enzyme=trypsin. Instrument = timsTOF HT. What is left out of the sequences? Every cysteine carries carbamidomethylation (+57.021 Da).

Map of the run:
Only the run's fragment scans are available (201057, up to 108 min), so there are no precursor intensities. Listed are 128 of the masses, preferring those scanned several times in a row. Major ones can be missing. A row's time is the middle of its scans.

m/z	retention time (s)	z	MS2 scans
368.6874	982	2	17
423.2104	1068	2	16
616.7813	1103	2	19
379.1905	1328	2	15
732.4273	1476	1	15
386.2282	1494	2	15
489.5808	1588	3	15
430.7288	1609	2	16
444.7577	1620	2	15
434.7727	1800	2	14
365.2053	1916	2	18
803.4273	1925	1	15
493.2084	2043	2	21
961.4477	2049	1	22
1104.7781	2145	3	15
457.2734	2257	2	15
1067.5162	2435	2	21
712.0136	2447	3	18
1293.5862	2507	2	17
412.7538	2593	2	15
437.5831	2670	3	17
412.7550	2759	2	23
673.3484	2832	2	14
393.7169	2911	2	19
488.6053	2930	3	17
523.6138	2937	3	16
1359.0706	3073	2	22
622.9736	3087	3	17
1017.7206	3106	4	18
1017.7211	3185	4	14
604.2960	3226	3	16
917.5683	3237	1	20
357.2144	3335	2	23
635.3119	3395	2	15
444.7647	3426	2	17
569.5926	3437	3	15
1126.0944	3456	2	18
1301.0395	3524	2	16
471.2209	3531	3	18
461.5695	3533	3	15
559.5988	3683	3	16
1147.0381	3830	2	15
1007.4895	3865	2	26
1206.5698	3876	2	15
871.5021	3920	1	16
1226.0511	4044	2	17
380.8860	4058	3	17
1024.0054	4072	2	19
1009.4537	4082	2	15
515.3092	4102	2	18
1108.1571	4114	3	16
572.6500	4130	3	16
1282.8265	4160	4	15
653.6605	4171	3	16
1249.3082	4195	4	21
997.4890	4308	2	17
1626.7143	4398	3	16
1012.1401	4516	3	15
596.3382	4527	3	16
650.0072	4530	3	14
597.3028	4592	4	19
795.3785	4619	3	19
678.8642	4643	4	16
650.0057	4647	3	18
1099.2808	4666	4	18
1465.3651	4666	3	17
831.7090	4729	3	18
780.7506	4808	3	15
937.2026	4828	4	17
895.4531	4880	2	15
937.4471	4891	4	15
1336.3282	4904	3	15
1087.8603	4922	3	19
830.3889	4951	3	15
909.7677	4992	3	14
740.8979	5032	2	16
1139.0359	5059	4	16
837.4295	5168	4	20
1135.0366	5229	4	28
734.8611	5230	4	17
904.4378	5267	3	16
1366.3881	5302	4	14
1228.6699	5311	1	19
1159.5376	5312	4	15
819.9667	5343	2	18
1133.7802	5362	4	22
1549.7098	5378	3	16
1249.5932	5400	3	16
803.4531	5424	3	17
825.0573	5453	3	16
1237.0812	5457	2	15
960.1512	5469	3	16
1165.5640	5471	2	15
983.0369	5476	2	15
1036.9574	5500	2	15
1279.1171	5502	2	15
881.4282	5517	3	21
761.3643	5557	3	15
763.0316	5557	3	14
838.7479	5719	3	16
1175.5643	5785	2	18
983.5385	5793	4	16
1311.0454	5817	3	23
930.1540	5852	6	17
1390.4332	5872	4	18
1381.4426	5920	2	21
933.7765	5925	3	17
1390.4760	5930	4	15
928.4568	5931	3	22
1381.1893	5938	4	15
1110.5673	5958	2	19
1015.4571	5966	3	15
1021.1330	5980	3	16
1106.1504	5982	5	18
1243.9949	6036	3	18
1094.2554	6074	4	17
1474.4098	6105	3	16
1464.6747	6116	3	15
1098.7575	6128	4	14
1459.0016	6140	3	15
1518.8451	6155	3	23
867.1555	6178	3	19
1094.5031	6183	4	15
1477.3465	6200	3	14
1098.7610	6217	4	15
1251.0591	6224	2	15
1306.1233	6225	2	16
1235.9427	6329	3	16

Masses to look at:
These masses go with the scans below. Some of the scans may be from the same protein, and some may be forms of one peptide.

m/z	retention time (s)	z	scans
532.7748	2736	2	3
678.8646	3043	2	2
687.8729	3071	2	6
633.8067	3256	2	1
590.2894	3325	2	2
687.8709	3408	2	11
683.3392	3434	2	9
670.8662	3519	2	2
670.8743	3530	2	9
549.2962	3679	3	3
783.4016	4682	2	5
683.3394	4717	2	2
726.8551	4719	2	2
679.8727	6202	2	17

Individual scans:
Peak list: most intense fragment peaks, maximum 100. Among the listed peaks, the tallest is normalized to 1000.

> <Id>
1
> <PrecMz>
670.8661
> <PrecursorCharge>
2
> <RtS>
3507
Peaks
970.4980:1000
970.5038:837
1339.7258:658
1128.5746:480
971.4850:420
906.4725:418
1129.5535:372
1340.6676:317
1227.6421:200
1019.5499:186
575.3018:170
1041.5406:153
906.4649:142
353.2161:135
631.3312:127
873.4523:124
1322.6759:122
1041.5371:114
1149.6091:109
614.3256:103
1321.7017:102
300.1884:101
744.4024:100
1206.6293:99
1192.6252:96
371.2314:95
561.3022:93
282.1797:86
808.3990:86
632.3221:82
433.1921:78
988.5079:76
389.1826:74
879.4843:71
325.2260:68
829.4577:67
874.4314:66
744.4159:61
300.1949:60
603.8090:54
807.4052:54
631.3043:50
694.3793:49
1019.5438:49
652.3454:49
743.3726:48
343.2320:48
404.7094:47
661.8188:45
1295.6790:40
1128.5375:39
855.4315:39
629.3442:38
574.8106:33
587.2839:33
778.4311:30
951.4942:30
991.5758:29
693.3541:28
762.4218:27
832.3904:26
Fragment annotation: 631.3312 [y6] | 744.4024 [y7] | 873.4523 [y8] | 970.5038 [y9] | 1041.5406 [y10] | 1128.5746 [y11] | 1227.6421 [y12] | 614.3256 [y12^2] | 300.1949 [b3] | 371.2314 [b4] | 389.1826 [y3-NH3] | 282.1797 [b3-H2O] | 353.2161 [b4-H2O] | 343.2320 [a4]
Match: IVSAPELS(-18.01)GVQMK
Assignment confidence: 65%
Next best: IVSAPE(-18.01)LSGVQMK (25%)
The fragments leave the site open.

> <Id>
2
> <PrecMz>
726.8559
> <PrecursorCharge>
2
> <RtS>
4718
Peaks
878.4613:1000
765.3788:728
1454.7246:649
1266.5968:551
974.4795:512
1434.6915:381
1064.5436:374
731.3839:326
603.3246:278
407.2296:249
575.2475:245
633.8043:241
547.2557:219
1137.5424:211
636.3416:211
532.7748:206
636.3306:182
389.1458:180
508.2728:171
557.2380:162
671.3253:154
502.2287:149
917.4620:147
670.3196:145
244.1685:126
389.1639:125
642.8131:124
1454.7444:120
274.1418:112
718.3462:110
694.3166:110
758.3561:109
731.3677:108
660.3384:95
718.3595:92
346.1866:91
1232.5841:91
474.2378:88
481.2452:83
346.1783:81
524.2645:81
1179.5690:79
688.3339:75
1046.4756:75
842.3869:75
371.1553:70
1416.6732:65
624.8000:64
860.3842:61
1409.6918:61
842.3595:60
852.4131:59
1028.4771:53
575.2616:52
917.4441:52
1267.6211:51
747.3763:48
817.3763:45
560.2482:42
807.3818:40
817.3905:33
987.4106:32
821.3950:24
Fragment annotation: 244.1685 [y2] | 407.2296 [y3] | 508.2728 [y4] | 636.3306 [y5] | 765.3788 [y6] | 878.4613 [y7] | 1064.5436 [y8] | 532.7748 [y8^2] | 1179.5690 [y9] | 1266.5968 [y10] | 633.8043 [y10^2] | 274.1418 [b3] | 389.1639 [b4] | 575.2475 [b5] | 688.3339 [b6] | 817.3763 [b7] | 1046.4756 [b9] | 747.3763 [y6-H2O] | 524.2645 [y8-NH3^2] | 624.8000 [y10-H2O^2] | 371.1553 [b4-H2O] | 557.2380 [b5-H2O] | 670.3196 [b6-H2O] | 1028.4771 [b9-H2O] | 547.2557 [a5] | 660.3384 [a6] | 718.3462 [parent-NH3^2] | 389.1458 [int(SDW)] | 502.2287 [int(SDWI)]
Match: SVSDWIEQTYPK
Assignment confidence: 99%

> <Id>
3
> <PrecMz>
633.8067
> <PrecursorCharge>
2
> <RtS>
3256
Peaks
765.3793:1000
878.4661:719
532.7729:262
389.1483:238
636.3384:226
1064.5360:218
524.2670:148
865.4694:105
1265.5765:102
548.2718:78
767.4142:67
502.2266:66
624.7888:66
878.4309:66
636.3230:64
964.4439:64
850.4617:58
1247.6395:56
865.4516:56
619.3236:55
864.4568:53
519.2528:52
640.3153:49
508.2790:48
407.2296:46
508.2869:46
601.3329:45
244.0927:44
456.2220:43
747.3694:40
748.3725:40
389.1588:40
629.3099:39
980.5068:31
Relative to scan 2, this peptide measures about 186.10 Da lighter. The peaks in common include scan 2's y3, y4, y5, y6, y7, y8 and y8^2. Moved by the same mass: that scan's b5 to 389.1483 (b3 here), b6 to 502.2266 (b4 here).
Fragment annotation: 407.2296 [y3] | 508.2790 [y4] | 636.3384 [y5] | 765.3793 [y6] | 878.4661 [y7] | 1064.5360 [y8] | 532.7729 [y8^2] | 389.1483 [b3] | 502.2266 [b4] | 747.3694 [y6-H2O] | 524.2670 [y8-NH3^2] | 624.7888 [parent-H2O^2]
Match: SDWIEQTYPK
Assignment confidence: 99%

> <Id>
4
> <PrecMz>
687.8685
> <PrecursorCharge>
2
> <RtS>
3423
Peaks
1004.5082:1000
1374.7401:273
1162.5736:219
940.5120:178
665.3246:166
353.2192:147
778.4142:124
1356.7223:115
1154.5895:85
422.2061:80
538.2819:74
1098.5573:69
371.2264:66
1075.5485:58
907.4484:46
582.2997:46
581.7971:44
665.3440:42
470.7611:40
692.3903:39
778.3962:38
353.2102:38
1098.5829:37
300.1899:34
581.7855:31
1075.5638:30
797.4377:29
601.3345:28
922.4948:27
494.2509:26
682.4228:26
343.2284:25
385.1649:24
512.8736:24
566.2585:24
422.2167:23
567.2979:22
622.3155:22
Fragment annotation: 422.2061 [y3] | 665.3246 [y6] | 778.4142 [y7] | 907.4484 [y8] | 1004.5082 [y9] | 1075.5485 [y10] | 538.2819 [y10^2] | 1162.5736 [y11] | 581.7971 [y11^2] | 300.1899 [b3] | 371.2264 [b4] | 797.4377 [b8] | 940.5120 [y9-CH4SO] | 494.2509 [y9-NH3^2] | 1098.5829 [y11-CH4SO] | 622.3155 [y12-H2O^2] | 353.2192 [b4-H2O] | 692.3903 [b7-H2O] | 582.2997 [y11^2 isotope]
Match: IVSAPELSGVQM(+15.99)K
Assignment confidence: 99%

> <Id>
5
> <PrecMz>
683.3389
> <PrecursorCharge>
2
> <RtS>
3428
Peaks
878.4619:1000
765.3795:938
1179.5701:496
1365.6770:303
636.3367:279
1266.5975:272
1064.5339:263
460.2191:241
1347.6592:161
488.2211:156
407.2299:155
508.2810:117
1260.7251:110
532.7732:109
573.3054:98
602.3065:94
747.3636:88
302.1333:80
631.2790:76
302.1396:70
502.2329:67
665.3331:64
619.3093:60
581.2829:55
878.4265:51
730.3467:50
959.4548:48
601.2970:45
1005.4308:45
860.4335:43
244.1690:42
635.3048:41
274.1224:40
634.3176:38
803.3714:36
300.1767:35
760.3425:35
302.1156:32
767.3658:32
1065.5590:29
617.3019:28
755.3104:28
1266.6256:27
Relative to scan 2, this peptide measures about 87.03 Da lighter. Recurring here: scan 2's y4, y5, y6, y7, y8, y8^2, y9 and y10. Moved by the same mass: scan 2's b4 to 302.1333 (b3 here), b5 to 488.2211 (b4 here), b6 to 601.2970 (b5 here), b7 to 730.3467 (b6 here), b9 to 959.4548 (b8 here).
Fragment annotation: 244.1690 [y2] | 407.2299 [y3] | 508.2810 [y4] | 636.3367 [y5] | 765.3795 [y6] | 878.4619 [y7] | 1064.5339 [y8] | 532.7732 [y8^2] | 1179.5701 [y9] | 1266.5975 [y10] | 302.1333 [b3] | 488.2211 [b4] | 601.2970 [b5] | 730.3467 [b6] | 959.4548 [b8] | 619.3093 [y5-NH3] | 747.3636 [y6-H2O] | 581.2829 [y9-H2O^2] | 460.2191 [a4] | 573.3054 [a5] | 1365.6770 [parent] | 302.1156 [int(DW)] | 502.2329 [int(SDWI)]
Match: VSDWIEQTYPK
Assignment confidence: 99%

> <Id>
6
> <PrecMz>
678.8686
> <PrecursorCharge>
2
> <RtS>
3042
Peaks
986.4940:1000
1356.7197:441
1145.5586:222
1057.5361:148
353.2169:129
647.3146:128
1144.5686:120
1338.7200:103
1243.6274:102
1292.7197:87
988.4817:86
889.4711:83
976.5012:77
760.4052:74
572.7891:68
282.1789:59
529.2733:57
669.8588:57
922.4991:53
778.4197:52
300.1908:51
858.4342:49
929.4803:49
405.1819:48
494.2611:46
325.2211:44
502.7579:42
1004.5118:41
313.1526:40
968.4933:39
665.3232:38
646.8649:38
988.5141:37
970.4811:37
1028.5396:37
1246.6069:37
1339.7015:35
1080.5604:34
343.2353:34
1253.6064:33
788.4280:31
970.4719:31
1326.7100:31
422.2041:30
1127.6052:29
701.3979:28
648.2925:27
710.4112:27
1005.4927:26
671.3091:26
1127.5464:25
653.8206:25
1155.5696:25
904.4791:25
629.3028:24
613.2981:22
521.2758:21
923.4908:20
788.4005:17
Fragment annotation: none made
Match: no peptide assigned

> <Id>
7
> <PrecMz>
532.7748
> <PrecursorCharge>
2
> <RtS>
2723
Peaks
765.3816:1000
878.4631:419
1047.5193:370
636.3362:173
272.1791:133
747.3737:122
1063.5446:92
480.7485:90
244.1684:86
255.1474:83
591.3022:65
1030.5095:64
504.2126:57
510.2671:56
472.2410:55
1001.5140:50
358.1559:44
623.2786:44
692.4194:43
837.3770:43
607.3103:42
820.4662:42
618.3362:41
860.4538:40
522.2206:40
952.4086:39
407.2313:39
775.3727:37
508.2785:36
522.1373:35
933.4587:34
Against scan 3, this peptide measures about 202.06 Da lighter. Shared peaks include that scan's y3, y4, y5, y6 and y7.
Fragment annotation: 244.1684 [y2] | 407.2313 [y3] | 508.2785 [y4] | 636.3362 [y5] | 765.3816 [y6] | 878.4631 [y7] | 618.3362 [y5-H2O] | 747.3737 [y6-H2O] | 860.4538 [y7-H2O] | 272.1791 [a2] | 472.2410 [int(IEQT)] | 522.2206 [int(EQTY)]
Match: WIEQTYPK
Assignment confidence: 99%

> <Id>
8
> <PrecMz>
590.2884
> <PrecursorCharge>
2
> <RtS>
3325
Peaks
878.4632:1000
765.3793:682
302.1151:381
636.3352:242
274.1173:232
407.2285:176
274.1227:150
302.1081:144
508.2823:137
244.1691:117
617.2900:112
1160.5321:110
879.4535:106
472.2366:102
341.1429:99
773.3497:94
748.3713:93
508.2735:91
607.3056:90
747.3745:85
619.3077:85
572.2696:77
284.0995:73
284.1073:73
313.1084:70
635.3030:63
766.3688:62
Relative to scan 3, the neutral mass is about 87.04 Da lighter. Shared peaks include scan 3's y3, y4, y5, y6 and y7. Moved by the same mass: that scan's b3 to 302.1151 (b2 here).
Fragment annotation: 244.1691 [y2] | 407.2285 [y3] | 508.2735 [y4] | 636.3352 [y5] | 765.3793 [y6] | 878.4632 [y7] | 302.1151 [b2] | 773.3497 [b6] | 619.3077 [y5-NH3] | 747.3745 [y6-H2O] | 284.0995 [b2-H2O] | 274.1173 [a2]
Match: DWIEQTYPK
Assignment confidence: 99%

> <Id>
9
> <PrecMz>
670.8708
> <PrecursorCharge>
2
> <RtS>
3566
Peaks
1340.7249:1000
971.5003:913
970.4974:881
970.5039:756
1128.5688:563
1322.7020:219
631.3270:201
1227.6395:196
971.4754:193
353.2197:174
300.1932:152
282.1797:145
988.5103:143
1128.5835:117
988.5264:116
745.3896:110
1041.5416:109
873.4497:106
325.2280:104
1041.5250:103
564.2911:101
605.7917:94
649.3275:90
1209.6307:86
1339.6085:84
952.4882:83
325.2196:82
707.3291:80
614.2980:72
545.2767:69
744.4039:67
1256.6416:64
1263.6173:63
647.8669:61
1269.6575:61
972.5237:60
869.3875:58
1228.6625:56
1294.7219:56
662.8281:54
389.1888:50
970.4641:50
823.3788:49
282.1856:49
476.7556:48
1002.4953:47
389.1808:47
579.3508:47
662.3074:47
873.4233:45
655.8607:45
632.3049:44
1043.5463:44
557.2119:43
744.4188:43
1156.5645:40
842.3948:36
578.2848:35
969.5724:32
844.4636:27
Fragment annotation: none made
Match: not identified

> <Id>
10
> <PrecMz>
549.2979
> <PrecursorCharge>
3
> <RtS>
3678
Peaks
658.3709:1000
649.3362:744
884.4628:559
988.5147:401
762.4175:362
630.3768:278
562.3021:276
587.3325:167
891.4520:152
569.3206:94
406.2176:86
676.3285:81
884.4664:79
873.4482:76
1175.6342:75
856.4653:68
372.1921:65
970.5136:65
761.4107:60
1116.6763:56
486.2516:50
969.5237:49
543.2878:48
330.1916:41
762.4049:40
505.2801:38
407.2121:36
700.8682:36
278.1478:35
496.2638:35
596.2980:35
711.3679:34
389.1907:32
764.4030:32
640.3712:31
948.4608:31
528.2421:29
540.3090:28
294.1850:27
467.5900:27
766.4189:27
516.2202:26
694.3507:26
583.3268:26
Fragment annotation: 505.2801 [y4] | 562.3021 [y5] | 649.3362 [y6] | 762.4175 [y7] | 988.5147 [y9] | 587.3325 [b5] | 658.3709 [b6] | 884.4664 [b8] | 873.4482 [y8-H2O] | 486.2516 [y9-NH3^2] | 569.3206 [b5-H2O] | 630.3768 [a6]
Match: MRIVSAPELSGVQMK
Assignment confidence: 99%

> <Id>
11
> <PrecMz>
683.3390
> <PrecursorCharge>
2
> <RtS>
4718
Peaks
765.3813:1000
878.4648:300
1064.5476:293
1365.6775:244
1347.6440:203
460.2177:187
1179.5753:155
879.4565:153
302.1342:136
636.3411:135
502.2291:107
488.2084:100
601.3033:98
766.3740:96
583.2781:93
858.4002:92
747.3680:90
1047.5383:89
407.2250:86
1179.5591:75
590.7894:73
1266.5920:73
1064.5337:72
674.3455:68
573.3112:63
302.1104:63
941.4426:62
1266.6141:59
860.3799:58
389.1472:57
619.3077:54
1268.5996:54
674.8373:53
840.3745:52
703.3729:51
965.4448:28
The same precursor as scan 5, but 21 min later. The peaks in common include scan 5's b5, y3, y5, y6, y7, y8, y9 and y10.
Fragment annotation: 407.2250 [y3] | 636.3411 [y5] | 765.3813 [y6] | 878.4648 [y7] | 1064.5476 [y8] | 1179.5753 [y9] | 1266.5920 [y10] | 302.1342 [b3] | 488.2084 [b4] | 601.3033 [b5] | 858.4002 [b7] | 619.3077 [y5-NH3] | 747.3680 [y6-H2O] | 583.2781 [b5-H2O] | 840.3745 [b7-H2O] | 941.4426 [b8-H2O] | 460.2177 [a4] | 674.3455 [parent-H2O^2] | 674.8373 [parent-NH3^2] | 1365.6775 [parent] | 389.1472 [int(SDW)] | 502.2291 [int(SDWI)]
Match: VSDWIEQTYPK
Assignment confidence: 99%

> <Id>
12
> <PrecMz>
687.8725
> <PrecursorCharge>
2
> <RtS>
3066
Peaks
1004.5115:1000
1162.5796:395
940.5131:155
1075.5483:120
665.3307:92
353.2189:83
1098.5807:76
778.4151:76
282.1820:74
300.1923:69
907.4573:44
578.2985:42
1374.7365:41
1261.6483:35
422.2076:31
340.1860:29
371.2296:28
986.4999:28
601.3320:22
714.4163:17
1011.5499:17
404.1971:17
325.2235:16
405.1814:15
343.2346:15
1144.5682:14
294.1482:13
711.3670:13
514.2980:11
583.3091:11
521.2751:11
Same precursor as scan 4, but 6 min earlier. Recurring here: that scan's b4, y3, y6, y7, y8, y9, y10 and y11.
Fragment annotation: 294.1482 [y2] | 422.2076 [y3] | 521.2751 [y4] | 578.2985 [y5] | 665.3307 [y6] | 778.4151 [y7] | 907.4573 [y8] | 1004.5115 [y9] | 1075.5483 [y10] | 1162.5796 [y11] | 1261.6483 [y12] | 300.1923 [b3] | 371.2296 [b4] | 404.1971 [y3-H2O] | 405.1814 [y3-NH3] | 514.2980 [y5-CH4SO] | 601.3320 [y6-CH4SO] | 714.4163 [y7-CH4SO] | 940.5131 [y9-CH4SO] | 986.4999 [y9-H2O] | 1011.5499 [y10-CH4SO] | 1098.5807 [y11-CH4SO] | 1144.5682 [y11-H2O] | 282.1820 [b3-H2O] | 353.2189 [b4-H2O] | 343.2346 [a4] | 1374.7365 [parent] | 340.1860 [int(PEL)] | 583.3091 [int(PELSGV)]
Match: IVSAPELSGVQM(+15.99)K
Assignment confidence: 99%

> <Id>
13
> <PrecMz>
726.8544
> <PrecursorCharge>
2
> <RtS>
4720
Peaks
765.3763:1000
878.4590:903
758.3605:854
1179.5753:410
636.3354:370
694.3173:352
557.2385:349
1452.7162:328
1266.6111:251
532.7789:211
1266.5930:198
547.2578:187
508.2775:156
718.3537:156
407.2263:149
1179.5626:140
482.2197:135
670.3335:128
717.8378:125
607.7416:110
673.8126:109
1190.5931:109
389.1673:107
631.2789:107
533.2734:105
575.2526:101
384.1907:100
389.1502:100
The same precursor as scan 2 and at about the same time. Shared peaks include that scan's y3, y4, y5, y6, y7, y8^2, y9 and y10.
Fragment annotation: 407.2263 [y3] | 508.2775 [y4] | 636.3354 [y5] | 765.3763 [y6] | 878.4590 [y7] | 532.7789 [y8^2] | 1179.5626 [y9] | 1266.5930 [y10] | 389.1673 [b4] | 575.2526 [b5] | 557.2385 [b5-H2O] | 717.8378 [parent-H2O^2] | 718.3537 [parent-NH3^2]
Match: SVSDWIEQTYPK
Assignment confidence: 99%

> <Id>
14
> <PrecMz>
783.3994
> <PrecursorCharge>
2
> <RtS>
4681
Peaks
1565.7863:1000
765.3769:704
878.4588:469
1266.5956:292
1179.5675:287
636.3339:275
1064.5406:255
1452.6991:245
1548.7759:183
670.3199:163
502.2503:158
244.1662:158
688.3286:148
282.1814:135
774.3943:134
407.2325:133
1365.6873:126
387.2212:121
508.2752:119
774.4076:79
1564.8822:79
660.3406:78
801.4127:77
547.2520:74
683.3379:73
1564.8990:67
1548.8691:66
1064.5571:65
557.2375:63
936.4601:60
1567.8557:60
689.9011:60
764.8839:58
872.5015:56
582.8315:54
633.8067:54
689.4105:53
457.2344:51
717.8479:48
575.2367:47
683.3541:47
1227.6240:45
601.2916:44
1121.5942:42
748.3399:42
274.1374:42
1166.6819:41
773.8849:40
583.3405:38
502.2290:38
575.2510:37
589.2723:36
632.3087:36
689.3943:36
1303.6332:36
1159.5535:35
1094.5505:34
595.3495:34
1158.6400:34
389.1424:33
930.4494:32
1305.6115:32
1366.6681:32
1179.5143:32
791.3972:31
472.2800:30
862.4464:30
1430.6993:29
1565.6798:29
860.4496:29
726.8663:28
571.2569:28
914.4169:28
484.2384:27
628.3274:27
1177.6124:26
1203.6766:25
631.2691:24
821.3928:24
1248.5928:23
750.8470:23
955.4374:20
Against scan 2, this peptide measures about 113.09 Da heavier. Recurring here: scan 2's y4, y5, y6, y7, y8, y9, y10 and y10^2. Moved by the same mass: that scan's b3 to 387.2212 (b4 here), b4 to 502.2503 (b5 here), b5 to 688.3286 (b6 here), b6 to 801.4127 (b7 here), b7 to 930.4494 (b8 here).
Fragment annotation: 244.1662 [y2] | 407.2325 [y3] | 508.2752 [y4] | 636.3339 [y5] | 765.3769 [y6] | 878.4588 [y7] | 1064.5406 [y8] | 1179.5675 [y9] | 1266.5956 [y10] | 633.8067 [y10^2] | 683.3379 [y11^2] | 1452.6991 [y12] | 387.2212 [b4] | 502.2503 [b5] | 688.3286 [b6] | 801.4127 [b7] | 930.4494 [b8] | 1159.5535 [b10] | 860.4496 [y7-H2O] | 1248.5928 [y10-H2O] | 717.8479 [y12-H2O^2] | 282.1814 [b3-H2O] | 484.2384 [b5-H2O] | 670.3199 [b6-H2O] | 1305.6115 [b11-NH3] | 774.3943 [parent-H2O^2] | 1565.7863 [parent] | 274.1374 [int(SVS)] | 389.1424 [int(SDW)] | 502.2290 [int(SDWI)]
Match: ISVSDWIEQTYPK
Assignment confidence: 99%

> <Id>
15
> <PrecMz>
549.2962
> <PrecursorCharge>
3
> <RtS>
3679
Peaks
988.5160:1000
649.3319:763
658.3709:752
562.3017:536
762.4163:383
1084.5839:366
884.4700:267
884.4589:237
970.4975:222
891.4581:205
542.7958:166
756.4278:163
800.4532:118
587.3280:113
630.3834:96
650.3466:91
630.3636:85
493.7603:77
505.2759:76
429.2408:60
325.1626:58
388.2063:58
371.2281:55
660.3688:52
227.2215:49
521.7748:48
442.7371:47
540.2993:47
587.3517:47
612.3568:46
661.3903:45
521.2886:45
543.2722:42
The same precursor as scan 10 and at about the same time. Shared peaks include that scan's b5, b6, b8, y4, y5, y6, y7 and y9.
Fragment annotation: 505.2759 [y4] | 562.3017 [y5] | 649.3319 [y6] | 762.4163 [y7] | 891.4581 [y8] | 988.5160 [y9] | 587.3280 [b5] | 658.3709 [b6] | 884.4700 [b8] | 442.7371 [b8^2] | 1084.5839 [b10] | 542.7958 [b10^2] | 970.4975 [y9-H2O] | 521.7748 [y10-NH3^2] | 371.2281 [int(IVSA)]
Match: MRIVSAPELSGVQMK
Assignment confidence: 99%

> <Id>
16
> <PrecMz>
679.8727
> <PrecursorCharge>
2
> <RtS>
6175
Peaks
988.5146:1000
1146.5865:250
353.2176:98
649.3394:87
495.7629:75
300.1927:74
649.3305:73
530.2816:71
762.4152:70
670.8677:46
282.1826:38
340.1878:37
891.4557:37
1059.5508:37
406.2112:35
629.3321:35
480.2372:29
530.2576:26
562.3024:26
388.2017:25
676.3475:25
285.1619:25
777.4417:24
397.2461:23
Against scan 4, the neutral mass is about 15.99 Da lighter. Recurring here: that scan's b3. Moved by the same mass: that scan's y3 to 406.2112, y6 to 649.3305, y7 to 762.4152, y8 to 891.4557, y9 to 988.5146.
Fragment annotation: 406.2112 [y3] | 562.3024 [y5] | 649.3305 [y6] | 762.4152 [y7] | 891.4557 [y8] | 988.5146 [y9] | 1059.5508 [y10] | 530.2816 [y10^2] | 1146.5865 [y11] | 300.1927 [b3] | 388.2017 [y3-H2O] | 282.1826 [b3-H2O] | 353.2176 [b4-H2O] | 670.8677 [parent-H2O^2] | 340.1878 [int(PEL)]
Match: IVSAPELSGVQMK
Assignment confidence: 99%

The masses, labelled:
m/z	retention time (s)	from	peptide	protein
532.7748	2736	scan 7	WIEQTYPK	Capsid and scaffold protein (A0A6M4B771)
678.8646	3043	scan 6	unlabelled	-
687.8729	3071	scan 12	IVSAPELSGVQM(+15.99)K	Capsid and scaffold protein (A0A6M4B771)
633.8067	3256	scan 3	SDWIEQTYPK	Capsid and scaffold protein (A0A6M4B771)
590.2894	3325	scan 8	DWIEQTYPK	Capsid and scaffold protein (A0A6M4B771)
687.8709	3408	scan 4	IVSAPELSGVQM(+15.99)K	Capsid and scaffold protein (A0A6M4B771)
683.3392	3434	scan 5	VSDWIEQTYPK	Capsid and scaffold protein (A0A6M4B771)
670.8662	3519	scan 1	IVSAPELS(-18.01)GVQMK (site uncertain)	Capsid and scaffold protein (A0A6M4B771)
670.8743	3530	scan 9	unlabelled	-
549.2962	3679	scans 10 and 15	MRIVSAPELSGVQMK	Capsid and scaffold protein (A0A6M4B771)
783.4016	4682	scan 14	ISVSDWIEQTYPK	Capsid and scaffold protein (A0A6M4B771)
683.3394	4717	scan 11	VSDWIEQTYPK	Capsid and scaffold protein (A0A6M4B771)
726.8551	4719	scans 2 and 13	SVSDWIEQTYPK	Capsid and scaffold protein (A0A6M4B771)
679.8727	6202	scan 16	IVSAPELSGVQMK	Capsid and scaffold protein (A0A6M4B771)

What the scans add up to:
- Scans 1, 2, 3, 4, 5, 7, 8, 10, 11, 12, 13, 14, 15 and 16: 8 peptides of Capsid and scaffold protein (A0A6M4B771, Pseudomonas phage Epa15). These scans cover residues 281-308 of its 382 residues.